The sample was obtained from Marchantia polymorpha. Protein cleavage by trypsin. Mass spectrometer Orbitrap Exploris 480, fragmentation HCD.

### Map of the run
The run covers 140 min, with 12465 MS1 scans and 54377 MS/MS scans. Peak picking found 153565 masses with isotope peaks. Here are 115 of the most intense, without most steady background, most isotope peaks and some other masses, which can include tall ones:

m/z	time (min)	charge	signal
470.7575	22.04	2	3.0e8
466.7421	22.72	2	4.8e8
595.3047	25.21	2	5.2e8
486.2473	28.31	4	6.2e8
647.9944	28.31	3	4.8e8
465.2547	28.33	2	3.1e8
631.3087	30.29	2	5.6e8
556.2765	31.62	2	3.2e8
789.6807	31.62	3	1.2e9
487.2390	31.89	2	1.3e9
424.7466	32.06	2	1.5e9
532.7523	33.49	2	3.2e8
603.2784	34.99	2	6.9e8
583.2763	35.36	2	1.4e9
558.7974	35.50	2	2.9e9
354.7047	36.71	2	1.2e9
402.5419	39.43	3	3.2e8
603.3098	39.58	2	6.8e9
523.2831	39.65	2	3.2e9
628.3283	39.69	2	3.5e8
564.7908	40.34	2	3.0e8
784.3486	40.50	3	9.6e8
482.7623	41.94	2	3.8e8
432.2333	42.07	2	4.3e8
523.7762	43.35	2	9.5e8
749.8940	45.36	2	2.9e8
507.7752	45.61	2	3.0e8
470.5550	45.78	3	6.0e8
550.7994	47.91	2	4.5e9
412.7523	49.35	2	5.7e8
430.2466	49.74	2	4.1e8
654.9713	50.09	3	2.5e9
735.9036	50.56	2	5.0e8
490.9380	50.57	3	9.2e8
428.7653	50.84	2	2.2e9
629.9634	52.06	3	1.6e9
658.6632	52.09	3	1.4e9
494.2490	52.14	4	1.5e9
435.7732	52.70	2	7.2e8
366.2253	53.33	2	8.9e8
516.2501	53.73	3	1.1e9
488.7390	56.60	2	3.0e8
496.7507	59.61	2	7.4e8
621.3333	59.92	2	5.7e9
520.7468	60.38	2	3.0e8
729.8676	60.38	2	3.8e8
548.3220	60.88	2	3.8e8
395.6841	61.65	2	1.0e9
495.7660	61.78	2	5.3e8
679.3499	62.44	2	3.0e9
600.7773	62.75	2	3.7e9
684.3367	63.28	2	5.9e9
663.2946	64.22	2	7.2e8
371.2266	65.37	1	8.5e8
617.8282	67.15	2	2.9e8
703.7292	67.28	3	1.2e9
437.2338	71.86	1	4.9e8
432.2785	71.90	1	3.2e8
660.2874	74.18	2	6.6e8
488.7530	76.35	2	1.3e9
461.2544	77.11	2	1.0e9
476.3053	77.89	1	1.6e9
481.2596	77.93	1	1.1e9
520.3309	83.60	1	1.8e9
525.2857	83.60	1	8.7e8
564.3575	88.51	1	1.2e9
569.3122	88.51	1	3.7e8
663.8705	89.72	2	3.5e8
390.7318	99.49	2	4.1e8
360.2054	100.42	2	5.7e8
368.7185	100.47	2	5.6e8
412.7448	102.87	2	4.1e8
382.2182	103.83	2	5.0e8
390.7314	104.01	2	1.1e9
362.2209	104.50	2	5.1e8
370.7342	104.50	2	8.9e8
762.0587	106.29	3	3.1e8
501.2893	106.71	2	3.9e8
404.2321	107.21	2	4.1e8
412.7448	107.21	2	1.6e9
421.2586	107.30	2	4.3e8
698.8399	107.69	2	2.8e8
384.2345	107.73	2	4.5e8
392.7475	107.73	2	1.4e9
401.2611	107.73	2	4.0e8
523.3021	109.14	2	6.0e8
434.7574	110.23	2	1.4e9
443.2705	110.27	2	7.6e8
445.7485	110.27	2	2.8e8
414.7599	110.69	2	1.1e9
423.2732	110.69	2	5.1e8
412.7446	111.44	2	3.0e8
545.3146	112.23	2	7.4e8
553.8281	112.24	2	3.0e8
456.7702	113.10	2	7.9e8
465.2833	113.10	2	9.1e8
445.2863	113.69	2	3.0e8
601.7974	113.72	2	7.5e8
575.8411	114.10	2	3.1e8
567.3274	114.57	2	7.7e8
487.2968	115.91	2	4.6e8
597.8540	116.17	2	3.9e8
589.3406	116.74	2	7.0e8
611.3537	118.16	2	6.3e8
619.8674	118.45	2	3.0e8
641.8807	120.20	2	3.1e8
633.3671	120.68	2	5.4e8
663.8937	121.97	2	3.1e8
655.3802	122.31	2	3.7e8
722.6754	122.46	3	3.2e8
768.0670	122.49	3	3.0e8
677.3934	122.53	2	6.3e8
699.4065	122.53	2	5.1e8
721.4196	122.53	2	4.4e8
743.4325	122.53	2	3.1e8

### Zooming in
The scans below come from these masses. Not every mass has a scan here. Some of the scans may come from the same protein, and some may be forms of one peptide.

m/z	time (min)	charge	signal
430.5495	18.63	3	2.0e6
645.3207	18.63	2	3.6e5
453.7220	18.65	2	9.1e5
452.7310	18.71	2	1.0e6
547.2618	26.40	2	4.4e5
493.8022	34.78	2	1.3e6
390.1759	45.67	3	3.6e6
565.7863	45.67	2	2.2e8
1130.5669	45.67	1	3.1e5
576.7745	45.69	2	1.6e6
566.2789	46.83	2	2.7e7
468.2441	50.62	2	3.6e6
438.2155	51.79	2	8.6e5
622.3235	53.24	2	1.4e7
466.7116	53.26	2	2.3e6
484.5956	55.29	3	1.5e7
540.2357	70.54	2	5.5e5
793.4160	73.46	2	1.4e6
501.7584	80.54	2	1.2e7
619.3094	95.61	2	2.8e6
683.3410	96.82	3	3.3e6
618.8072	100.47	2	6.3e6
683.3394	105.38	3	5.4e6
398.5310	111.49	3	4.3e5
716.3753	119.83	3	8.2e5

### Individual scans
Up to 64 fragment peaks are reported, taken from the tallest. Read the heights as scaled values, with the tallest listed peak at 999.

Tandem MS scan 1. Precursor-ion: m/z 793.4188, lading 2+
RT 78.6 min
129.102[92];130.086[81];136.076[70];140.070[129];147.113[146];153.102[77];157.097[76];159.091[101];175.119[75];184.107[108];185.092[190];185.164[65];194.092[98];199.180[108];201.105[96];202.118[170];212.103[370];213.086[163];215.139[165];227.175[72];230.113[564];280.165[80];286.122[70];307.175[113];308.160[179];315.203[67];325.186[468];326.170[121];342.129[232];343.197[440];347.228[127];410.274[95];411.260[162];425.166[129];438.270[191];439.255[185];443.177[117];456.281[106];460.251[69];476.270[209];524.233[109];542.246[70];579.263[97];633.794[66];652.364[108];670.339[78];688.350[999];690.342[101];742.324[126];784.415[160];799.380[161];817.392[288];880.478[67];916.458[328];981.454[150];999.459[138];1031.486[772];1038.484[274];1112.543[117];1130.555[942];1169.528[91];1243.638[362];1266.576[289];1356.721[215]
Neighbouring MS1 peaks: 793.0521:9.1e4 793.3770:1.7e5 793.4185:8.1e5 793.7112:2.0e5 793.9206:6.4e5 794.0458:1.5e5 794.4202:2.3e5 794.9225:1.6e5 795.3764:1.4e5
Peak annotations: 147.113 y1 +K | 347.228 y3 +TV | 476.270 y4 +E | 688.350 y6 +PD | 817.392 y7 +E | 916.458 y8 +V | 1031.486 y9 +D | 1130.555 y10 +V | 1243.638 y11 +I | 1356.721 y12 +L | 230.113 b2 +QT | 343.197 b3 +L | 456.281 b4 +I | 129.102 y1-H2O | 130.086 y1-NH3 | 670.339 y6-H2O | 799.380 y7-H2O | 1112.543 y10-H2O | 212.103 b2-H2O | 213.086 b2-NH3 | 325.186 b3-H2O | 326.170 b3-NH3 | 438.270 b4-H2O | 439.255 b4-NH3 | 652.364 b6-H2O | 880.478 b8-H2O | 202.118 a2 | 315.203 a3 | 784.415 precursor-H2O(2+) | 199.180 internal LI-CO | 215.139 internal TL | 227.175 internal LI | 342.129 internal EPD | 443.177 internal PDET | 542.246 internal PDETV
Sequence: QTLIVDVEPDETVK
Probability correct: 99%
Also possible: none close
From: Band 7 domain-containing protein (AXG93_2931s1000, A0A176VVM3)

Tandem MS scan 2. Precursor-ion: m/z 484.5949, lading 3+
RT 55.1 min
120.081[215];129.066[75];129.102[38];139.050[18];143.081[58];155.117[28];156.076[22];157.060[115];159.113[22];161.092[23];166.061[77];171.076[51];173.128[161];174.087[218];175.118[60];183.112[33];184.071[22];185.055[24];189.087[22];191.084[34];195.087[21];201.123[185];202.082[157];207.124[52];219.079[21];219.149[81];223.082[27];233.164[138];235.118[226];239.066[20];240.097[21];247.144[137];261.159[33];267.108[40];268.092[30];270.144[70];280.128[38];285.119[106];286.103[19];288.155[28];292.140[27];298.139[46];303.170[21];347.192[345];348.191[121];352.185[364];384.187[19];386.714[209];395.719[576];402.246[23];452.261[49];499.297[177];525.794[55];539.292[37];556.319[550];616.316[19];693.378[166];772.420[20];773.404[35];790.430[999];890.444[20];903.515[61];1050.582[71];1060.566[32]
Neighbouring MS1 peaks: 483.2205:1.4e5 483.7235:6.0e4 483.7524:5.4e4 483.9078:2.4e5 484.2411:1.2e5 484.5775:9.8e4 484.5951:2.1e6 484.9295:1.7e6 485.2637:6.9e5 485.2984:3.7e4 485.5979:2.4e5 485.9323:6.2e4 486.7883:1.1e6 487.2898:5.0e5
Peak annotations: 175.118 y1 +R | 402.246 y4 +GAV | 499.297 y5 +P | 556.319 y6 +G | 693.378 y7 +H | 347.192 y7(2+) | 790.430 y8 +P | 395.719 y8(2+) | 903.515 y9 +I | 452.261 y9(2+) | 1050.582 y10 +F | 525.794 y10(2+) | 202.082 b2 +NS | 539.292 y6-NH3 | 773.404 y8-NH3 | 184.071 b2-H2O | 185.055 b2-NH3 | 285.119 b3-H2O | 286.103 b3-NH3 | 384.187 b4-H2O | 174.087 a2 | 129.066 internal GA | 161.092 internal ST-CO | 171.076 internal ST-H2O | 173.128 internal TV-CO | 183.112 internal TV-H2O | 189.087 internal ST | 195.087 internal HG | 201.123 internal TV | 207.124 internal PH-CO | 219.149 internal VF-CO | 233.164 internal FI-CO | 235.118 internal PH | 247.144 internal VF | 261.159 internal FI | 270.144 internal STV-H2O | 288.155 internal STV | 292.140 internal PHG | 348.191 internal TVF | 120.081 imm. F
Sequence: NSTVFIPHGPGAVR
Probability correct: 99%
Also possible: none close
From: Band 7 domain-containing protein (AXG93_2931s1000, A0A176VVM3)

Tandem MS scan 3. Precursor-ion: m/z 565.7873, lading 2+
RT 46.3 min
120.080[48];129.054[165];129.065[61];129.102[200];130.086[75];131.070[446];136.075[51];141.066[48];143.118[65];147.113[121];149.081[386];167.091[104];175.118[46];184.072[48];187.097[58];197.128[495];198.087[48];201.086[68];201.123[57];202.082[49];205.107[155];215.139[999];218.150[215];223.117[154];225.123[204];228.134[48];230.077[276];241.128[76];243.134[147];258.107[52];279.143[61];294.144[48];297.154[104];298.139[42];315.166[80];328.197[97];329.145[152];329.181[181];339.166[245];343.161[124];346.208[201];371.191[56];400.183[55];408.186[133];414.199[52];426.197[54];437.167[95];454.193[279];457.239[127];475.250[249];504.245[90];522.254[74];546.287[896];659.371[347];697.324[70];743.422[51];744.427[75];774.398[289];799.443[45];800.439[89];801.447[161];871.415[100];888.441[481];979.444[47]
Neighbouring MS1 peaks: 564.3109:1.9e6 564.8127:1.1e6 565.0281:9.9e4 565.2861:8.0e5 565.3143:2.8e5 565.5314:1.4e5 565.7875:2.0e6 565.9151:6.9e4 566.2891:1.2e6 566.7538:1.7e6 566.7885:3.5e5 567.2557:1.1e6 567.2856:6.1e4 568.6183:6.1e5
Peak annotations: 147.113 y1 +K | 218.150 y2 +A | 346.208 y3 +Q | 475.250 y4 +E | 546.287 y5 +A | 659.371 y6 +I | 774.398 y7 +D | 888.441 y8 +N | 243.134 b2 +EL | 129.102 y1-H2O | 130.086 y1-NH3 | 201.123 y2-NH3 | 328.197 y3-H2O | 457.239 y4-H2O | 871.415 y8-NH3 | 225.123 b2-H2O | 339.166 b3-H2O | 454.193 b4-H2O | 215.139 a2 | 329.181 a3 | 201.086 internal AE | 202.082 internal ND-CO | 228.134 internal LN | 230.077 internal ND | 258.107 internal EQ | 329.145 internal AEQ | 343.161 internal LND | 400.183 internal AEQA | 414.199 internal NDIA
Sequence: ELNDIAEQAK
Probability correct: 99%
Also possible: none close
From: Plasma membrane ATPase (Mp_4g02970, A0AAF6B5Q0)

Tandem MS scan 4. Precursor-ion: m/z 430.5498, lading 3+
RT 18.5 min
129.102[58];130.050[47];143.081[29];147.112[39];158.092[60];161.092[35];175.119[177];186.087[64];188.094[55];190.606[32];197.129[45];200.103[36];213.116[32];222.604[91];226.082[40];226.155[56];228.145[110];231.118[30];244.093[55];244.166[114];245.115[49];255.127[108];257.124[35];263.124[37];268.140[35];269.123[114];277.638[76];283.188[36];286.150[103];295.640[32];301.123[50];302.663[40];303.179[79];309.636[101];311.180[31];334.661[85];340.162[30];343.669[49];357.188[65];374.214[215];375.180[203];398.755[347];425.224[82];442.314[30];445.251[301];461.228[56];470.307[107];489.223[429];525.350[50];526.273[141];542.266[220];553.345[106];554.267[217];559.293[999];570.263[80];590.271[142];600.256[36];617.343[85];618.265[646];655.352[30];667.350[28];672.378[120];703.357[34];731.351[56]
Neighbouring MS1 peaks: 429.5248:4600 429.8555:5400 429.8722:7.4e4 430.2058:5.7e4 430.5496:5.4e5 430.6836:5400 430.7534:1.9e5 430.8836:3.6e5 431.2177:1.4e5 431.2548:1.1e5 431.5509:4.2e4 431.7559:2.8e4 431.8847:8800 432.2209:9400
Peak annotations: 175.119 y1 +R | 303.179 y2 +Q | 374.214 y3 +A | 445.251 y4 +A | 559.293 y5 +N | 672.378 y6 +I | 228.145 b2 +RA | 375.180 b3 +M[Oxidation] | 188.094 b3(2+) | 489.223 b4 +N | 245.115 b4(2+) | 618.265 b5 +E | 309.636 b5(2+) | 731.351 b6 +I | 158.092 y1-NH3 | 286.150 y2-NH3 | 357.188 y3-NH3 | 542.266 y5-NH3 | 655.352 y6-NH3 | 311.180 b3-CH4SO | 425.224 b4-CH4SO | 554.267 b5-CH4SO | 600.256 b5-H2O | 301.123 b5-NH3(2+) | 667.350 b6-CH4SO | 461.228 a4 | 590.271 a5 | 703.357 a6 | 143.081 internal AA | 186.087 internal NA | 200.103 internal AQ | 226.082 internal NE-H2O | 244.093 internal NE | 257.124 internal NAA
Sequence: RAM[Oxidation]NEINAAQR
Probability correct: 99%
Also possible: none close
From: Band 7 domain-containing protein (AXG93_2931s1000, A0A176VVM3)

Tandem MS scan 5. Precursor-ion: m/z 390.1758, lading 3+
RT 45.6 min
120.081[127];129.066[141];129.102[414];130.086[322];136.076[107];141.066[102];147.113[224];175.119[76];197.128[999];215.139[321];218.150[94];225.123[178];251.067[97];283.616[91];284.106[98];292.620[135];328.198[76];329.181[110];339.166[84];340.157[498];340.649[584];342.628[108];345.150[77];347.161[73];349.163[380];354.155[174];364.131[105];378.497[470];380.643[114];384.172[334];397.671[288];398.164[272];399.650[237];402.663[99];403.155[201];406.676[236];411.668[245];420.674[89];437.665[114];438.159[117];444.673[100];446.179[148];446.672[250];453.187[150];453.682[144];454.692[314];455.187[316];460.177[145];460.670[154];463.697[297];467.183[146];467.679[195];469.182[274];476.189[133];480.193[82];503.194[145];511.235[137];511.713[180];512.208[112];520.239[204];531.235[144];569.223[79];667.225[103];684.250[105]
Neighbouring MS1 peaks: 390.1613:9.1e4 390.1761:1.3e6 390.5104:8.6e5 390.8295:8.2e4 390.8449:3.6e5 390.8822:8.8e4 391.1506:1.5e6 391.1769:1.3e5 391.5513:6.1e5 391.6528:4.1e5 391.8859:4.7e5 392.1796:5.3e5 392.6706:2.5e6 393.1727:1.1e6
Peak annotations: -
Sequence: not identified

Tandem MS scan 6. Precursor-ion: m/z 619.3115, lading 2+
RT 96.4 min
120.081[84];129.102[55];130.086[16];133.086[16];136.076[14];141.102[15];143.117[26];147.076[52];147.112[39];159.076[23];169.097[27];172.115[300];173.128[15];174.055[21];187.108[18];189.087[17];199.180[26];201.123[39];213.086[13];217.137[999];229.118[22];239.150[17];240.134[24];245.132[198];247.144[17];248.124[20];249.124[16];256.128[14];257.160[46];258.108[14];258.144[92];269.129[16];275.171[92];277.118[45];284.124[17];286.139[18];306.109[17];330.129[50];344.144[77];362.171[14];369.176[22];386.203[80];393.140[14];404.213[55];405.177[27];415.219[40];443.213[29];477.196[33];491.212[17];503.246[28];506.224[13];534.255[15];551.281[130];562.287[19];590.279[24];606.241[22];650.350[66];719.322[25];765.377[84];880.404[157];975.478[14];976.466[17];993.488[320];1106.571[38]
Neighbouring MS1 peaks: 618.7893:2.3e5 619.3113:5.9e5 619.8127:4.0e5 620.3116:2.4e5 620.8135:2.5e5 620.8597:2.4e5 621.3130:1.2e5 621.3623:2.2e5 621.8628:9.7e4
Peak annotations: 147.112 y1 +K | 275.171 y2 +Q | 404.213 y3 +E | 551.281 y4 +F | 650.350 y5 +V | 765.377 y6 +D | 880.404 y7 +D | 993.488 y8 +L | 1106.571 y9 +I | 245.132 b2 +MI | 129.102 y1-H2O | 130.086 y1-NH3 | 257.160 y2-H2O | 258.144 y2-NH3 | 386.203 y3-H2O | 534.255 y4-NH3 | 975.478 y8-H2O | 976.466 y8-NH3 | 217.137 a2 | 201.123 internal LD-CO | 229.118 internal LD | 247.144 internal VF | 249.124 internal FE-CO | 258.108 internal EQ | 277.118 internal FE | 330.129 internal DDV | 344.144 internal LDD | 362.171 internal DVF | 405.177 internal FEQ | 443.213 internal LDDV | 477.196 internal DDVF | 491.212 internal DVFE | 120.081 imm. F
Sequence: MILDDVFEQK
Probability correct: 99%
Also possible: none close
From: Band 7 domain-containing protein (AXG93_2931s1000, A0A176VVM3)

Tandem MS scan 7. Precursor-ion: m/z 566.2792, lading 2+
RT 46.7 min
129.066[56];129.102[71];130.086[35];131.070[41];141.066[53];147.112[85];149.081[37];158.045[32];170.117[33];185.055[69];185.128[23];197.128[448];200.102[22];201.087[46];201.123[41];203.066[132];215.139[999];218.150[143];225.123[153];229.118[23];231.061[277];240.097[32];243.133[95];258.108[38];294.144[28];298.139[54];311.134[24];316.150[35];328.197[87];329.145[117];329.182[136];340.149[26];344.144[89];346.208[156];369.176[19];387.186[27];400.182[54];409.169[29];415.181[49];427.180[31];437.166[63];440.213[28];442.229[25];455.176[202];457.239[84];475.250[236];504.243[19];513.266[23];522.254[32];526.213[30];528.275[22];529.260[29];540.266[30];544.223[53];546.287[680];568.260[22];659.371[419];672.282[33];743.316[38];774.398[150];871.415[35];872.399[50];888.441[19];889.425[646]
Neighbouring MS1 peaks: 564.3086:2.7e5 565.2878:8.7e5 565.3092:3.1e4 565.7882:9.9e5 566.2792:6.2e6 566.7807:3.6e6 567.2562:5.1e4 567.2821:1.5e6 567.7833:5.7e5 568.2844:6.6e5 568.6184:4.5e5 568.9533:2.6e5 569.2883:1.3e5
Against scan 3, this peptide measures about 0.98 Da heavier. Shared peaks include scan 3's b2, y1, y2, y3, y4, y5, y6 and y7. Shifted by that mass: that scan's y8 to 889.425.
Peak annotations: 147.112 y1 +K | 218.150 y2 +A | 346.208 y3 +Q | 475.250 y4 +E | 546.287 y5 +A | 659.371 y6 +I | 774.398 y7 +D | 889.425 y8 +N[Deamidated] | 243.133 b2 +EL | 129.102 y1-H2O | 130.086 y1-NH3 | 201.123 y2-NH3 | 328.197 y3-H2O | 329.182 y3-NH3 | 457.239 y4-H2O | 528.275 y5-H2O | 529.260 y5-NH3 | 871.415 y8-H2O | 872.399 y8-NH3 | 225.123 b2-H2O | 340.149 b3-H2O | 455.176 b4-H2O | 568.260 b5-H2O | 215.139 a2 | 185.128 internal IA | 200.102 internal QA | 201.087 internal AE | 203.066 internal N[Deamidated]D-CO | 229.118 internal LN[Deamidated] | 231.061 internal N[Deamidated]D | 240.097 internal EQ-H2O | 258.108 internal EQ | 311.134 internal AEQ-H2O | 329.145 internal AEQ | 344.144 internal LN[Deamidated]D | 400.182 internal AEQA | 415.181 internal N[Deamidated]DIA | 442.229 internal IAEQ
Sequence: ELN[Deamidated]DIAEQAK
Probability correct: 99%
Also possible: none close
From: Plasma membrane ATPase (Mp_4g02970, A0AAF6B5Q0)

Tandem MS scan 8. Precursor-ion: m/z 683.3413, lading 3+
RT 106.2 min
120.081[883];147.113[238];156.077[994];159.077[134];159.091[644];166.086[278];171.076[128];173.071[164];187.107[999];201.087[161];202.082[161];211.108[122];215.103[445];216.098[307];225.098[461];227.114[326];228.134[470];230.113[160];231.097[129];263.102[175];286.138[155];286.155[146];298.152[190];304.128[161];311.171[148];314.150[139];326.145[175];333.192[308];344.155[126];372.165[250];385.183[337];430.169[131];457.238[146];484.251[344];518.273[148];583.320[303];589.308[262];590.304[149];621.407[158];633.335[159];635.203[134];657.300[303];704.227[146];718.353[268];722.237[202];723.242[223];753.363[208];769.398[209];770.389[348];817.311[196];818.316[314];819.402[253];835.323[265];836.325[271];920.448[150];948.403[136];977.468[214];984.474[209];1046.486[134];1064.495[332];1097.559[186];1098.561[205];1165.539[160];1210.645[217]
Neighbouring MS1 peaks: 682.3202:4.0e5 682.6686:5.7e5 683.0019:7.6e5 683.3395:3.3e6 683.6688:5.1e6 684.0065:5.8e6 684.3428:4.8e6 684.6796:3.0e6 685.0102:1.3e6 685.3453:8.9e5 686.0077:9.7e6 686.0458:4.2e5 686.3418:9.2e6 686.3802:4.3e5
Peak annotations: 166.086 y1 +F | 215.103 b2 +DV | 286.138 b3 +A | 984.474 b9 | 1097.559 b10 +L | 1210.645 b11 +L | 263.102 y2-NH3 | 187.107 a2 | 216.098 internal GSA | 344.155 internal QGSA | 120.081 imm. F | 1098.561 b10 M+1
Sequence: DVAEQIRN[Deamidated]GLLQGSAGASNF
Probability correct: 75%
Also possible: none close
From: Band 7 domain-containing protein (AXG93_2931s1000, A0A176VVM3), if the peptide is right

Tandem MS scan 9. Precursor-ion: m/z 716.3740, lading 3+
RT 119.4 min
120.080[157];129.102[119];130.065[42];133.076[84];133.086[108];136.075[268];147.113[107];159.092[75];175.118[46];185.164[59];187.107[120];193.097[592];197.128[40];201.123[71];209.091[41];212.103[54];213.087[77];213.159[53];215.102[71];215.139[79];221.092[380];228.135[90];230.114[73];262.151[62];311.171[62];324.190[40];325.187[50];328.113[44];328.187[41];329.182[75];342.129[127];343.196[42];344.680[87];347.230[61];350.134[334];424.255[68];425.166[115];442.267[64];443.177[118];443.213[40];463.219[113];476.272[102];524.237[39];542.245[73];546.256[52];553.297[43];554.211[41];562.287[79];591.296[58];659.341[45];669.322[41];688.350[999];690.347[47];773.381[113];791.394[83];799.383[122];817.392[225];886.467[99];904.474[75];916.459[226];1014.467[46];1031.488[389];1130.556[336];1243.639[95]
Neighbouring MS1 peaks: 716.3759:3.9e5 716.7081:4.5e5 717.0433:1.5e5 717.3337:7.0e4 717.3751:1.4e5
Against scan 1, the neutral mass is about 561.28 Da heavier. Shared peaks include that scan's y3, y4, y6, y7, y8, y9, y10 and y11. Shifted by that mass: scan 1's b2 to 791.394 (b7 here), b3 to 904.474 (b8 here).
Peak annotations: 147.113 y1 +K | 347.230 y3 +TV | 476.272 y4 +E | 591.296 y5 +D | 688.350 y6 +P | 344.680 y6(2+) | 817.392 y7 +E | 916.459 y8 +V | 1031.488 y9 +D | 1130.556 y10 +V | 1243.639 y11 +I | 221.092 b2 +GY | 350.134 b3 +E | 463.219 b4 +I | 562.287 b5 +V | 690.347 b6 +Q | 791.394 b7 +T | 904.474 b8 +L | 129.102 y1-H2O | 799.383 y7-H2O | 1014.467 y9-NH3 | 773.381 b7-H2O | 886.467 b8-H2O | 193.097 a2 | 185.164 internal IV-CO | 187.107 internal VD-CO | 197.128 internal TL-H2O | 201.123 internal TV | 212.103 internal QT-H2O | 213.087 internal PD | 213.159 internal IV | 215.102 internal VD | 215.139 internal TL | 228.135 internal VQ | 230.114 internal QT | 311.171 internal VQT-H2O | 325.187 internal QTL-H2O | 328.187 internal IVD | 329.182 internal VQT | 342.129 internal EPD | 343.196 internal QTL | 442.267 internal IVQT | 443.177 internal PDET | 443.213 internal VDVE | 542.245 internal PDETV | 136.075 imm. Y
Sequence: GYEIVQTLIVDVEPDETVK
Probability correct: 99%
Also possible: none close
From: Band 7 domain-containing protein (AXG93_2931s1000, A0A176VVM3)

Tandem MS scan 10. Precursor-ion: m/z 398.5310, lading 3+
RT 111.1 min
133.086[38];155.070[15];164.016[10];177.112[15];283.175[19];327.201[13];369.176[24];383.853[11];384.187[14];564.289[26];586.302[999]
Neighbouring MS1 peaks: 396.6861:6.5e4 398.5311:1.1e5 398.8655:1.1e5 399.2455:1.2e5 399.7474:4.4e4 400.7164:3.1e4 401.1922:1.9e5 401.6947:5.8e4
Peak annotations: -
Sequence: no reliable match

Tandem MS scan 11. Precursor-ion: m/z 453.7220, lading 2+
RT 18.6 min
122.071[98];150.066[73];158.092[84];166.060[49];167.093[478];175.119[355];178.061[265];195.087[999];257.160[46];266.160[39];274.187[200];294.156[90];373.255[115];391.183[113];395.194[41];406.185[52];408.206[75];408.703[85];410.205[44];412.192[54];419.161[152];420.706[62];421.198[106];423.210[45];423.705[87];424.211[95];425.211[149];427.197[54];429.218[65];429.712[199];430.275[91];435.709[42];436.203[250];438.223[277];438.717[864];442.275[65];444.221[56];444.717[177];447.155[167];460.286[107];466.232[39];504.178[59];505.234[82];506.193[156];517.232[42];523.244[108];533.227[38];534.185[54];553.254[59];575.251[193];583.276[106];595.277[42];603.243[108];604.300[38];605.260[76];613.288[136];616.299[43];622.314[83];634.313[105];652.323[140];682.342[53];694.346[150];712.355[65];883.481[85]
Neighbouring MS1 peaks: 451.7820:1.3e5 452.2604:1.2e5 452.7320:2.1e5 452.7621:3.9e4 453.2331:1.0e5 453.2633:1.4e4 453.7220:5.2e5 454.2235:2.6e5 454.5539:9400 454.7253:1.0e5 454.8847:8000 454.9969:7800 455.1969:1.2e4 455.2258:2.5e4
Peak annotations: 175.119 y1 +R | 274.187 y2 +V | 373.255 y3 +V | 460.286 y4 +S | 613.288 y5 +E[Cation:Al] | 712.355 y6 +V | 425.211 y7(2+) +H | 195.087 b2 +GH | 294.156 b3 +V | 447.155 b4 +E[Cation:Al] | 534.185 b5 +S | 158.092 y1-NH3 | 257.160 y2-NH3 | 442.275 y4-H2O | 595.277 y5-H2O | 694.346 y6-H2O | 167.093 a2 | 266.160 a3 | 419.161 a4 | 506.193 a5 | 444.717 precursor-H2O(2+)
Sequence: GHVESVVR and an aluminium ion in place of three protons (+23.958 Da), position not fixed by the fragments
Probability correct: 90%
Also possible: none close
From: Plasma membrane ATPase (Mp_4g02970, A0AAF6B5Q0)

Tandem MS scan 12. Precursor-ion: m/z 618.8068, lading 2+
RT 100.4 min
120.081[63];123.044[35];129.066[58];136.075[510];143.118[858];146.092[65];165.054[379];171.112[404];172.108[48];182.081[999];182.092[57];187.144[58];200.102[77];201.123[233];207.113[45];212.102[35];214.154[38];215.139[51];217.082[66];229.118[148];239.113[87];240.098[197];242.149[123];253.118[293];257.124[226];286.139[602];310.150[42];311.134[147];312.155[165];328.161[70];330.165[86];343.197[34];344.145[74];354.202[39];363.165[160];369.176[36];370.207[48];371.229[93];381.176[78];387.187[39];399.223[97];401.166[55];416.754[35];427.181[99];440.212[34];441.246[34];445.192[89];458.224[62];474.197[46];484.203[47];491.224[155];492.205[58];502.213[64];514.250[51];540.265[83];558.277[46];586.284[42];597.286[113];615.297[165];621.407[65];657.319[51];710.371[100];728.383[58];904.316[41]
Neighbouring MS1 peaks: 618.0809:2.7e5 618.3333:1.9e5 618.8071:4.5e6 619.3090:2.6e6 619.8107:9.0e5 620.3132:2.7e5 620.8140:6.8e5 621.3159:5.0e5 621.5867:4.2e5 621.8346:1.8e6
Peak annotations: 182.081 y1 +Y | 253.118 y2 +A | 381.176 y3 +Q | 171.112 b2 +GL | 286.139 b3 +D | 399.223 b4 +I | 514.250 b5 +D | 615.297 b6 +T | 728.383 b7 +I | 363.165 y3-H2O | 491.224 y4-H2O | 492.205 y4-NH3 | 597.286 b6-H2O | 710.371 b7-H2O | 143.118 a2 | 371.229 a4 | 172.108 internal QA-CO | 187.144 internal TI-CO | 200.102 internal QA | 201.123 internal LD-CO | 214.154 internal IQ-CO | 215.139 internal TI | 217.082 internal DT | 229.118 internal LD | 242.149 internal IQ | 257.124 internal QQ | 312.155 internal IDT-H2O | 328.161 internal QQA | 330.165 internal IDT | 343.197 internal TIQ | 344.145 internal DID | 370.207 internal IQQ | 441.246 internal IQQA | 445.192 internal DIDT | 458.224 internal DTIQ | 136.075 imm. Y
Sequence: GLDIDTIQQAY
Probability correct: 99%
Also possible: none close
From: Plasma membrane ATPase (Mp_4g02970, A0AAF6B5Q0)

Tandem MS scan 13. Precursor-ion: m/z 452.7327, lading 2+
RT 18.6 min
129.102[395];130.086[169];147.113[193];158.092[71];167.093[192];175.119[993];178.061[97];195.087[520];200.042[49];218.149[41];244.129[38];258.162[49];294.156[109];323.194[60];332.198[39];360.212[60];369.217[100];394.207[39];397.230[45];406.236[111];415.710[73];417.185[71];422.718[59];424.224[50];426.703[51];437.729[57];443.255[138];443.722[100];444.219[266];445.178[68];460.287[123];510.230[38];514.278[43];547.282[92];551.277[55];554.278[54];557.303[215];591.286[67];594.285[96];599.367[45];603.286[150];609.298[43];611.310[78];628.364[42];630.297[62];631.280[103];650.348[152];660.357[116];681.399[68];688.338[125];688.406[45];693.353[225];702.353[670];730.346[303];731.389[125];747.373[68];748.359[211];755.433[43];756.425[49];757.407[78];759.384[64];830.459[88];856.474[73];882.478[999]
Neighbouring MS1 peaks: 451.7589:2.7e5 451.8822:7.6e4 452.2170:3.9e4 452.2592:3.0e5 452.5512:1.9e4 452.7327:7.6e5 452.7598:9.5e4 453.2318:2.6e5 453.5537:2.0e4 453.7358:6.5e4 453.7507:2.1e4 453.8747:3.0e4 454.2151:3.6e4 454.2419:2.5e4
Compared with scan 11, the neutral mass is about 1.98 Da lighter. The peaks in common include scan 11's b2, b3, y1 and y4. Shifted by that mass, divided by the ion's charge: scan 11's b4 to 445.178, y5 to 611.310, y7(2+) to 424.224.
Peak annotations: 175.119 y1 +R | 460.287 y4 +SVV | 611.310 y5 +E[Cation:Na] | 424.224 y7(2+) +HV | 195.087 b2 +GH | 294.156 b3 +V | 445.178 b4 +E[Cation:Na] | 631.280 b6 +SV | 730.346 b7 +V | 158.092 y1-NH3 | 443.255 y4-NH3 | 594.285 y5-NH3 | 693.353 y6-NH3 | 415.710 y7-NH3(2+) | 167.093 a2 | 417.185 a4 | 603.286 a6 | 702.353 a7 | 444.219 precursor-NH3(2+)
Sequence: GHVESVVR with a sodium ion in place of a proton (+21.982 Da); the site is not settled
Probability correct: 90%
Also possible: none close
From: Plasma membrane ATPase (Mp_4g02970, A0AAF6B5Q0)

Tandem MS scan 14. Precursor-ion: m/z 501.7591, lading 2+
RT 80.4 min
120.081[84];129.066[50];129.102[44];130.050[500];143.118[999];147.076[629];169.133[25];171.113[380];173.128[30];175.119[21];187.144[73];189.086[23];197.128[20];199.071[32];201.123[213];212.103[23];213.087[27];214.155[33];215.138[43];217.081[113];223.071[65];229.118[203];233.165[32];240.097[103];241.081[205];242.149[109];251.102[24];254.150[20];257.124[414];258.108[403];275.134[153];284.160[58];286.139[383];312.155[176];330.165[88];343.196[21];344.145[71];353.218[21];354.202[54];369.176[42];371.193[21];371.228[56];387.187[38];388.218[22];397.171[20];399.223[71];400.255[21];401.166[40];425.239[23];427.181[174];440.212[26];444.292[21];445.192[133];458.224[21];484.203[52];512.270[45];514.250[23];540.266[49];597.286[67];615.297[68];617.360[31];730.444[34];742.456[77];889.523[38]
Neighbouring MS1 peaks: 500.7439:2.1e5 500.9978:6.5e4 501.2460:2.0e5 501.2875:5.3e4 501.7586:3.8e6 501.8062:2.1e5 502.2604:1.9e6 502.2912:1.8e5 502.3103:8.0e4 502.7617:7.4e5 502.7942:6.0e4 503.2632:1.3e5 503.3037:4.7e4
Peak annotations: 147.076 y1 +Q | 275.134 y2 +Q | 388.218 y3 +I | 171.113 b2 +GL | 286.139 b3 +D | 399.223 b4 +I | 514.250 b5 +D | 615.297 b6 +T | 129.066 y1-H2O | 130.050 y1-NH3 | 257.124 y2-H2O | 258.108 y2-NH3 | 371.193 y3-NH3 | 597.286 b6-H2O | 143.118 a2 | 371.228 a4 | 187.144 internal TI-CO | 189.086 internal DT-CO | 197.128 internal TI-H2O | 199.071 internal DT-H2O | 201.123 internal LD-CO | 214.155 internal IQ-CO | 215.138 internal TI | 217.081 internal DT | 229.118 internal LD | 242.149 internal IQ | 312.155 internal IDT-H2O | 330.165 internal IDT | 343.196 internal TIQ | 344.145 internal DID | 445.192 internal DIDT | 458.224 internal DTIQ
Sequence: GLDIDTIQQ
Probability correct: 50%
Also possible: GIDIDTIQQ - 50%
These differ only by I and L, which have the same mass.
From: Plasma membrane ATPase (Mp_4g02970, A0AAF6B5Q0)

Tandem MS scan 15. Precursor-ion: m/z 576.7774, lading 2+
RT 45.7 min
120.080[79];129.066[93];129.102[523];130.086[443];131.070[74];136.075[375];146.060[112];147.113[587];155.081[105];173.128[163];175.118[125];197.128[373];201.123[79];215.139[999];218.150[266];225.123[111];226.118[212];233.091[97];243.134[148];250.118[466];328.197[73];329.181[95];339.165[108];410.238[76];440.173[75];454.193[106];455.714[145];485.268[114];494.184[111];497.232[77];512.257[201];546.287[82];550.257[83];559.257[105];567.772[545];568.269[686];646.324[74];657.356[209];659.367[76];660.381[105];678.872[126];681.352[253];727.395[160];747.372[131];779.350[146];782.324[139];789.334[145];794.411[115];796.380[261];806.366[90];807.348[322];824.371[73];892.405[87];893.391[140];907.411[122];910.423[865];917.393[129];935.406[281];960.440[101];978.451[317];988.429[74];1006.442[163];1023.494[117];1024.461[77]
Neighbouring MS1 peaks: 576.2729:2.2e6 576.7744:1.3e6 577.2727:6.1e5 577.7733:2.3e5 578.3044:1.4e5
Compared with scan 3, this peptide measures about 21.98 Da heavier. The peaks in common include scan 3's b2, y1, y2, y5 and y6. Shifted by that mass: that scan's y7 to 796.380, y8 to 910.423.
Peak annotations: 147.113 y1 +K | 218.150 y2 +A | 546.287 y5 +AEQ | 659.367 y6 +I | 796.380 y7 +D[Cation:Na] | 910.423 y8 +N | 455.714 y8(2+) | 512.257 y9(2+) +L | 243.134 b2 +EL | 494.184 b4 +ND[Cation:Na] | 807.348 b7 +IAE | 935.406 b8 +Q | 1006.442 b9 +A | 129.102 y1-H2O | 130.086 y1-NH3 | 201.123 y2-NH3 | 328.197 y3-H2O | 779.350 y7-NH3 | 892.405 y8-H2O | 893.391 y8-NH3 | 225.123 b2-H2O | 339.165 b3-H2O | 789.334 b7-H2O | 917.393 b8-H2O | 988.429 b9-H2O | 215.139 a2 | 329.181 a3 | 907.411 a8 | 978.451 a9 | 567.772 precursor-H2O(2+) | 568.269 precursor-NH3(2+)
Sequence: ELNDIAEQAK plus a sodium ion in place of a proton (+21.982 Da), site not determined
Probability correct: 90%
Also possible: none close
From: Plasma membrane ATPase (Mp_4g02970, A0AAF6B5Q0)

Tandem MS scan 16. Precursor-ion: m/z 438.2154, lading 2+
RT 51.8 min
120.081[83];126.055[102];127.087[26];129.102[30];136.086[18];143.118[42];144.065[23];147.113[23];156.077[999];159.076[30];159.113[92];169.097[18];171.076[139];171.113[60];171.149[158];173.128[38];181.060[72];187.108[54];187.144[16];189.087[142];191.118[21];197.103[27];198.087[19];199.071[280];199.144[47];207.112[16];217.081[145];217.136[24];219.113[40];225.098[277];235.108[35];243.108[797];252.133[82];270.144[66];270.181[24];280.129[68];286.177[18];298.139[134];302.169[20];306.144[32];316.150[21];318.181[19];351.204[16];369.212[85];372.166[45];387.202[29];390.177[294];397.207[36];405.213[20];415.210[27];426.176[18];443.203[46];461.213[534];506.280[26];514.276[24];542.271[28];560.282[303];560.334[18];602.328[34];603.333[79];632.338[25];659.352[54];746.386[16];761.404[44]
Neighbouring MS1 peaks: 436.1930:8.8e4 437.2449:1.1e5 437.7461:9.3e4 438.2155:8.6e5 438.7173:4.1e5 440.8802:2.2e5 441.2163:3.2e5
Peak annotations: 156.077 y1 +H | 243.108 y2 +S | 390.177 y3 +F | 461.213 y4 +A | 560.282 y5 +V | 659.352 y6 +V | 746.386 y7 +S | 217.081 b2 +ES | 316.150 b3 +V | 225.098 y2-H2O | 372.166 y3-H2O | 443.203 y4-H2O | 542.271 y5-H2O | 199.071 b2-H2O | 298.139 b3-H2O | 397.207 b4-H2O | 189.087 a2 | 143.118 internal VA-CO | 159.113 internal SV-CO | 169.097 internal SV-H2O | 171.113 internal VA | 171.149 internal VV-CO | 187.108 internal SV | 191.118 internal AF-CO | 199.144 internal VV | 207.112 internal FS-CO | 219.113 internal AF | 235.108 internal FS | 270.181 internal VVA | 286.177 internal SVV | 306.144 internal AFS | 318.181 internal VAF | 405.213 internal VAFS | 120.081 imm. F
Sequence: ESVVAFSH
Probability correct: 99%
Also possible: none close
From: Band 7 domain-containing protein (AXG93_2931s1000, A0A176VVM3)

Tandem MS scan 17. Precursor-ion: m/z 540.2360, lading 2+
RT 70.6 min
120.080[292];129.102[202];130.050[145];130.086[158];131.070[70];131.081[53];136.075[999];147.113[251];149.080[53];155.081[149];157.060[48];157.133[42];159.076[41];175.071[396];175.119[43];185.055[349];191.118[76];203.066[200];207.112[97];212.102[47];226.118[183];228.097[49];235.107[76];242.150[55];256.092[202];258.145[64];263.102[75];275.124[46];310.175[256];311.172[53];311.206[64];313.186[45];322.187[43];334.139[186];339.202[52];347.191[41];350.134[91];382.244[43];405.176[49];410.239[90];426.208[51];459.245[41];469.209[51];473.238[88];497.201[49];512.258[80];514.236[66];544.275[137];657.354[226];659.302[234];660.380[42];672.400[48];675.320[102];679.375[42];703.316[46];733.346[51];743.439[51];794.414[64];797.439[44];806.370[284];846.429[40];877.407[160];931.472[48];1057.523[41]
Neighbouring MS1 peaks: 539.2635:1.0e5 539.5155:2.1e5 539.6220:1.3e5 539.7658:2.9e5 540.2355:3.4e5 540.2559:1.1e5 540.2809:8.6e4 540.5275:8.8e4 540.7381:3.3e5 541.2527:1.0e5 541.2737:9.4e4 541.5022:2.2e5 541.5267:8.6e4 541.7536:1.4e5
Peak annotations: 147.113 y1 +K | 310.175 y2 +Y | 473.238 y3 +Y | 544.275 y4 +A | 659.302 y5 +D | 806.370 y6 +F | 877.407 y7 +A | 203.066 b2 +DS | 129.102 y1-H2O | 130.086 y1-NH3 | 185.055 b2-H2O | 256.092 b3-H2O | 175.071 a2 | 131.081 internal SA-CO | 159.076 internal SA | 207.112 internal AY-CO | 235.107 internal AY | 263.102 internal FD | 334.139 internal AFD | 350.134 internal DAY | 405.176 internal AFDA | 497.201 internal FDAY | 120.080 imm. F | 136.075 imm. Y
Sequence: DSAFDAYYK
Probability correct: 99%
Also possible: none close
From: Band 7 domain-containing protein (AXG93_2931s1000, A0A176VVM3)

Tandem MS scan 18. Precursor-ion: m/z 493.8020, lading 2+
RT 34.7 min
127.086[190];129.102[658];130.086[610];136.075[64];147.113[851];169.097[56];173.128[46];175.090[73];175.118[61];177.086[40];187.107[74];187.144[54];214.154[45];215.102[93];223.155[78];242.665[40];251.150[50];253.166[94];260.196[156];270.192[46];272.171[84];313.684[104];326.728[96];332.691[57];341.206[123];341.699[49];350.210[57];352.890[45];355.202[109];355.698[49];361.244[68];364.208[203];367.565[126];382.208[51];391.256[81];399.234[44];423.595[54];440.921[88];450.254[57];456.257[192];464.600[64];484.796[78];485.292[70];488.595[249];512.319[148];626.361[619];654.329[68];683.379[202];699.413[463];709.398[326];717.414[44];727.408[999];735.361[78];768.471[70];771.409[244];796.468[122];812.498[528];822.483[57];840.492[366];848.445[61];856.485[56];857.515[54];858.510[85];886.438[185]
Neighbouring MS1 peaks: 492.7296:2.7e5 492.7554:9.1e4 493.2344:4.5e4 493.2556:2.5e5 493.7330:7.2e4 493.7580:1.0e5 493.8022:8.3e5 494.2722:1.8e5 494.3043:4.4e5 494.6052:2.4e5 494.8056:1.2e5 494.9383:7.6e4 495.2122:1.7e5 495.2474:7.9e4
Peak annotations: 147.113 y1 +K | 260.196 y2 +L | 361.244 y3 +T | 717.414 y6 +ELN | 270.192 b2 +LR | 399.234 b3 +E | 512.319 b4 +L | 626.361 b5 +N | 313.684 b5(2+) | 727.408 b6 +T | 364.208 b6(2+) | 840.492 b7 +L | 129.102 y1-H2O | 130.086 y1-NH3 | 856.485 y7-NH3 | 253.166 b2-NH3 | 382.208 b3-NH3 | 709.398 b6-H2O | 355.202 b6-H2O(2+) | 355.698 b6-NH3(2+) | 822.483 b7-H2O | 699.413 a6 | 812.498 a7 | 484.796 precursor-H2O(2+) | 485.292 precursor-NH3(2+)
Sequence: LRELNTLK
Probability correct: 99%
Also possible: none close
From: Plasma membrane ATPase (Mp_4g02970, A0AAF6B5Q0)

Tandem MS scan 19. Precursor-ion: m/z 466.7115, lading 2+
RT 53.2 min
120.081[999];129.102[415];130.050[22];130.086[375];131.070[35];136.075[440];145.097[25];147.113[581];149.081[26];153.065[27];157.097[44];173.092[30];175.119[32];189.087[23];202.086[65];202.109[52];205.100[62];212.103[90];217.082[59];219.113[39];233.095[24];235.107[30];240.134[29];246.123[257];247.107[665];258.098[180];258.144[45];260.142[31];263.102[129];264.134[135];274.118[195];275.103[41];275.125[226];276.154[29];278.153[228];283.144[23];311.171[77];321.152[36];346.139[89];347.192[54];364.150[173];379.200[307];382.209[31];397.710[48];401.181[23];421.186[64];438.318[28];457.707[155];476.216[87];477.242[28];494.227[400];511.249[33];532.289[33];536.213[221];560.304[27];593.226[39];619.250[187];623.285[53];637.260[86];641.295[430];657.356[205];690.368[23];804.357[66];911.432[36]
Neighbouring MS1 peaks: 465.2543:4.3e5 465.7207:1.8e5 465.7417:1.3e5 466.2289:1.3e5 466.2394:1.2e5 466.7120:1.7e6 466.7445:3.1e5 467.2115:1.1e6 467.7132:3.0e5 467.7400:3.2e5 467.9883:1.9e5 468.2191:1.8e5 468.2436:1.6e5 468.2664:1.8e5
Peak annotations: 147.113 y1 +K | 278.153 y2 +M | 379.200 y3 +T | 494.227 y4 +D | 641.295 y5 +F | 321.152 y5(2+) | 804.357 y6 +Y | 129.102 y1-H2O | 130.086 y1-NH3 | 260.142 y2-H2O | 476.216 y4-H2O | 623.285 y5-H2O | 274.118 b2-H2O | 275.103 b2-NH3 | 421.186 b3-H2O | 536.213 b4-H2O | 637.260 b5-H2O | 264.134 a2 | 457.707 precursor-H2O(2+) | 189.087 internal DT-CO | 205.100 internal TM-CO | 217.082 internal DT | 233.095 internal TM | 235.107 internal FD-CO | 263.102 internal FD | 346.139 internal FDT-H2O | 364.150 internal FDT | 120.081 imm. F | 136.075 imm. Y
Sequence: QYFDTMK
Probability correct: 99%
Also possible: none close
From: Band 7 domain-containing protein (AXG93_2931s1000, A0A176VVM3)

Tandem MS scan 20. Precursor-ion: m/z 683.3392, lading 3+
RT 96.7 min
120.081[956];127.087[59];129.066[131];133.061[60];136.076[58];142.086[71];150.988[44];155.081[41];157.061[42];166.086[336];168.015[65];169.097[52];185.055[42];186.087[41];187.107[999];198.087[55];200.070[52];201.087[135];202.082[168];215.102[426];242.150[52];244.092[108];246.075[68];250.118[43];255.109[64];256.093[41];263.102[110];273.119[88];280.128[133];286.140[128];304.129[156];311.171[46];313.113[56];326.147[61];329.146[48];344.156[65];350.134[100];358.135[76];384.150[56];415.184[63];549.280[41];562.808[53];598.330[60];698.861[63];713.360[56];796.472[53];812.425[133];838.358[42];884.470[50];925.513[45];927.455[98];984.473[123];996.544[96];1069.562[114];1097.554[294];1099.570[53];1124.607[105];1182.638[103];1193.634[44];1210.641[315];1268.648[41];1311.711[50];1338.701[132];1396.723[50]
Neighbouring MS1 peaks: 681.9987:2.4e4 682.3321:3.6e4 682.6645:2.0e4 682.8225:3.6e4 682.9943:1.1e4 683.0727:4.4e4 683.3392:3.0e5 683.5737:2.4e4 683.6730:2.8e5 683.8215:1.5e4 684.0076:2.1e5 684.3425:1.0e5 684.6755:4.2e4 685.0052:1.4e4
Peak annotations: 166.086 y1 +F | 280.128 y2 +N | 838.358 y9 | 215.102 b2 +DV | 286.140 b3 +A | 415.184 b4 +E | 812.425 b7 +QIR | 927.455 b8 +N[Deamidated] | 984.473 b9 +G | 1097.554 b10 +L | 549.280 b10(2+) | 1210.641 b11 +L | 1338.701 b12 +Q | 263.102 y2-NH3 | 350.134 y3-NH3 | 187.107 a2 | 1069.562 a10 | 1182.638 a11 | 129.066 internal AG | 186.087 internal QG | 201.087 internal AE | 202.082 internal SN | 242.150 internal QI | 255.109 internal QGS-H2O | 273.119 internal QGS | 329.146 internal AEQ | 344.156 internal QGSA | 120.081 imm. F
Sequence: DVAEQIRN[Deamidated]GLLQGSAGASNF
Probability correct: 98%
Also possible: none close
From: Band 7 domain-containing protein (AXG93_2931s1000, A0A176VVM3)

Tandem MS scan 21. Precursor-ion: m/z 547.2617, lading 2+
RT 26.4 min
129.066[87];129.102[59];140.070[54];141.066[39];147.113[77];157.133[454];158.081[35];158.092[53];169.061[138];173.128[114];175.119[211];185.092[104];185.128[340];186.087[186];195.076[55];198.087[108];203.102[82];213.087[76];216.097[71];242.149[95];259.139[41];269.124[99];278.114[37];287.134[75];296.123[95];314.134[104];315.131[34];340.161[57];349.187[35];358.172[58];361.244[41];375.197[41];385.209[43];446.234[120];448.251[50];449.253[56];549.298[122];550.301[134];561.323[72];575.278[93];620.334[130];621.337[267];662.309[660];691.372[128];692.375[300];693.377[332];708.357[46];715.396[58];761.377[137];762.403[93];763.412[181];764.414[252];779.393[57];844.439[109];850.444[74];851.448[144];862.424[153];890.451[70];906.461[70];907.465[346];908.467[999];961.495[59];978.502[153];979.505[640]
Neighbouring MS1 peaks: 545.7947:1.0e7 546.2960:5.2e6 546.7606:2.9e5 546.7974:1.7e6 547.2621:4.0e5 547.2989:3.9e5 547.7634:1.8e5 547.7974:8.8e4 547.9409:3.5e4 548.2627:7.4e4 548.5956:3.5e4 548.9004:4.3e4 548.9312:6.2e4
Peak annotations: 147.113 y1 +K | 361.244 y3 +TL | 561.323 y5 +AE | 708.357 y6 +M[Oxidation] | 779.393 y7 +A | 186.087 b2 +GQ | 315.131 b3 +E | 129.102 y1-H2O | 715.396 y7-CH4SO | 844.439 y8-CH4SO | 169.061 b2-NH3 | 158.092 a2 | 287.134 a3
Sequence: GQEAM[Oxidation]AETLK
Probability correct: 90%
Also possible: ETTVSEAAER via the M+1 peak - 5%
Another sequence also explains some of the peaks.
From: ATP-dependent Clp protease proteolytic subunit (AXG93_1433s1320, A0A176WA01)
Apparently also in the isolation window: IAGSAAATATTR, 2+, precursor 545.79. Ions: 175.119 y1 | 185.128 b2 | 242.149 b3 | 448.251 y4 | 549.298 y5 | 620.334 y6 | 691.372 y7 | 906.461 y10

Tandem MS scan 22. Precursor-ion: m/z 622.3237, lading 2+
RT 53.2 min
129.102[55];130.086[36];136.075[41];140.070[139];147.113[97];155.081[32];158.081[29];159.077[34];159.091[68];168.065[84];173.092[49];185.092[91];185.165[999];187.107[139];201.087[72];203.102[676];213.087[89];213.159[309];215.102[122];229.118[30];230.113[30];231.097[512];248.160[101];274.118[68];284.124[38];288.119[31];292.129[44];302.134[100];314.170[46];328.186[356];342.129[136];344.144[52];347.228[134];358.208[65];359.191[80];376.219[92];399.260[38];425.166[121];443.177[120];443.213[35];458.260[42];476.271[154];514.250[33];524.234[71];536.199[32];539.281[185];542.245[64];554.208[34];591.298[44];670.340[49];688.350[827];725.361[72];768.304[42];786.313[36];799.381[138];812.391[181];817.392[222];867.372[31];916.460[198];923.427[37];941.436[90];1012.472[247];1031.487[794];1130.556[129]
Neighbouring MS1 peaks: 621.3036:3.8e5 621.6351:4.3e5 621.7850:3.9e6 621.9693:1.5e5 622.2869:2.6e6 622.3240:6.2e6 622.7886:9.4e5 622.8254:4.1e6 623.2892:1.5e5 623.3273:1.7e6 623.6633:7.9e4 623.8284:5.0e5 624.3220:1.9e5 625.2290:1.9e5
Relative to scan 1, this peptide measures about 342.19 Da lighter. The peaks in common include that scan's y1, y3, y4, y6, y7, y8, y9 and y10.
Peak annotations: 147.113 y1 +K | 347.228 y3 +TV | 476.271 y4 +E | 591.298 y5 +D | 688.350 y6 +P | 817.392 y7 +E | 916.460 y8 +V | 1031.487 y9 +D | 1130.556 y10 +V | 213.159 b2 +IV | 328.186 b3 +D | 129.102 y1-H2O | 130.086 y1-NH3 | 458.260 y4-H2O | 670.340 y6-H2O | 799.381 y7-H2O | 185.165 a2 | 185.092 internal PD-CO | 187.107 internal VD-CO | 203.102 internal ET-CO | 213.087 internal PD | 215.102 internal VD | 229.118 internal VE | 231.097 internal ET | 314.170 internal VDV | 342.129 internal EPD | 344.144 internal DVE | 443.177 internal PDET | 443.213 internal VDVE | 542.245 internal PDETV
Sequence: IVDVEPDETVK
Probability correct: 99%
Also possible: none close
From: Band 7 domain-containing protein (AXG93_2931s1000, A0A176VVM3)

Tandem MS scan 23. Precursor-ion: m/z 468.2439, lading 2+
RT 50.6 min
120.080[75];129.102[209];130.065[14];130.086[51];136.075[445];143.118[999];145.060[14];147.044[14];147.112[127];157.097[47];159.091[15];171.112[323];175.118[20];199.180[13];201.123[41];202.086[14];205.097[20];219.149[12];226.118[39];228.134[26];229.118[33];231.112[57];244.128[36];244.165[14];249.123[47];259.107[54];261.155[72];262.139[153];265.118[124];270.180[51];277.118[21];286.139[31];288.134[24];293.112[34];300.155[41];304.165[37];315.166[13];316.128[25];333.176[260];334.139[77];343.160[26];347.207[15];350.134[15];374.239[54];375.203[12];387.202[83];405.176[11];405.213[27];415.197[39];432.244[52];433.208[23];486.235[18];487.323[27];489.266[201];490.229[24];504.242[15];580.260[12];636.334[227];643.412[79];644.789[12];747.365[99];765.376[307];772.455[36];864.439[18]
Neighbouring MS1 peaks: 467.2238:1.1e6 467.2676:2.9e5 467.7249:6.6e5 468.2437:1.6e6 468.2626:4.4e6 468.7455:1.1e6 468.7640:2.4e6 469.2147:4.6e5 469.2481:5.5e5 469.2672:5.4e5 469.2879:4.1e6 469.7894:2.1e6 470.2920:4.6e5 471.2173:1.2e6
Peak annotations: 147.112 y1 +K | 262.139 y2 +D | 333.176 y3 +A | 432.244 y4 +V | 489.266 y5 +G | 636.334 y6 +F | 765.376 y7 +E | 864.439 y8 +V | 171.112 b2 +AV | 300.155 b3 +E | 504.242 b5 +FG | 129.102 y1-H2O | 130.086 y1-NH3 | 244.128 y2-H2O | 315.166 y3-H2O | 747.365 y7-H2O | 486.235 b5-H2O | 143.118 a2 | 157.097 internal GV | 201.123 internal VE-CO | 205.097 internal FG | 228.134 internal GVA | 229.118 internal VE | 249.123 internal EF-CO | 259.107 internal EF-H2O | 277.118 internal EF | 286.139 internal VAD | 304.165 internal FGV | 316.128 internal EFG-H2O | 334.139 internal EFG | 343.160 internal GVAD | 375.203 internal FGVA | 433.208 internal VEFG | 120.080 imm. F
Sequence: AVEFGVADK
Probability correct: 99%
Also possible: none close
From: ATP-dependent Clp protease proteolytic subunit (AXG93_1433s1320, A0A176WA01)
Apparently also in the isolation window: YEGVILNK, 2+, precursor 468.26. Ions: 261.155 y2 | 293.112 b2 | 350.134 b3 | 374.239 y3 | 487.323 y4 | 643.412 y6 | 772.455 y7

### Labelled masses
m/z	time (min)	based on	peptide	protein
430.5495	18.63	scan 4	RAM[Oxidation]NEINAAQR	Band 7 domain-containing protein (A0A176VVM3)
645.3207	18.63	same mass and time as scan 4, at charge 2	RAM[Oxidation]NEINAAQR	Band 7 domain-containing protein (A0A176VVM3)
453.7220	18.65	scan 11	GHVESVVR plus an aluminium ion in place of three protons (+23.958 Da), site not determined	Plasma membrane ATPase (A0AAF6B5Q0)
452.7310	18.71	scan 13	GHVESVVR with a sodium ion in place of a proton (+21.982 Da); the site is not settled	Plasma membrane ATPase (A0AAF6B5Q0)
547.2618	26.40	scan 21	GQEAM[Oxidation]AETLK	ATP-dependent Clp protease proteolytic subunit (A0A176WA01)
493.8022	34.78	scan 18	LRELNTLK	Plasma membrane ATPase (A0AAF6B5Q0)
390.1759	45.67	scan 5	not assigned	-
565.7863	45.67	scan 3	ELNDIAEQAK	Plasma membrane ATPase (A0AAF6B5Q0)
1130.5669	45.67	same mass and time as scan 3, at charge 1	ELNDIAEQAK	Plasma membrane ATPase (A0AAF6B5Q0)
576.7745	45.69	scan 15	ELNDIAEQAK, carrying a sodium ion in place of a proton (+21.982 Da) at an undetermined site	Plasma membrane ATPase (A0AAF6B5Q0)
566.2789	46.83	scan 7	ELN[Deamidated]DIAEQAK	Plasma membrane ATPase (A0AAF6B5Q0)
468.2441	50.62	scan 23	AVEFGVADK	ATP-dependent Clp protease proteolytic subunit (A0A176WA01)
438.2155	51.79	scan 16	ESVVAFSH	Band 7 domain-containing protein (A0A176VVM3)
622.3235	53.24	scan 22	IVDVEPDETVK	Band 7 domain-containing protein (A0A176VVM3)
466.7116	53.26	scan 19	QYFDTMK	Band 7 domain-containing protein (A0A176VVM3)
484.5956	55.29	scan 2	NSTVFIPHGPGAVR	Band 7 domain-containing protein (A0A176VVM3)
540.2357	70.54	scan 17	DSAFDAYYK	Band 7 domain-containing protein (A0A176VVM3)
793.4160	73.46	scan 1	QTLIVDVEPDETVK	Band 7 domain-containing protein (A0A176VVM3)
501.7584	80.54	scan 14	GLDIDTIQQ (I or L uncertain)	Plasma membrane ATPase (A0AAF6B5Q0)
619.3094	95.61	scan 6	MILDDVFEQK	Band 7 domain-containing protein (A0A176VVM3)
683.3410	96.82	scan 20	DVAEQIRN[Deamidated]GLLQGSAGASNF	Band 7 domain-containing protein (A0A176VVM3)
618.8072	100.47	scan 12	GLDIDTIQQAY	Plasma membrane ATPase (A0AAF6B5Q0)
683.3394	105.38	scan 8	DVAEQIRN[Deamidated]GLLQGSAGASNF (uncertain)	Band 7 domain-containing protein (A0A176VVM3), if the peptide is right
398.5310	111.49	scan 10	not assigned	-
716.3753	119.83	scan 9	GYEIVQTLIVDVEPDETVK	Band 7 domain-containing protein (A0A176VVM3)

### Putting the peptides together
- Scans 1, 2, 4, 6, 9, 16, 17, 19, 20 and 22: 10 peptides of Band 7 domain-containing protein (AXG93_2931s1000, A0A176VVM3). These scans cover residues 73-81, 104-113, 132-161, 208-215, 233-239 and 247-280 of its 280 residues. Scan 8 may belong here too.
- Scans 3, 7, 11, 12, 13, 14, 15 and 18: 5 peptides of Plasma membrane ATPase (Mp_4g02970, A0AAF6B5Q0). These scans cover residues 907-916, 924-939 and 942-952 of its 954 residues.
- Scans 21 and 23: 2 peptides of ATP-dependent Clp protease proteolytic subunit (AXG93_1433s1320, A0A176WA01). These scans cover residues 289-297 and 302-311 of its 335 residues.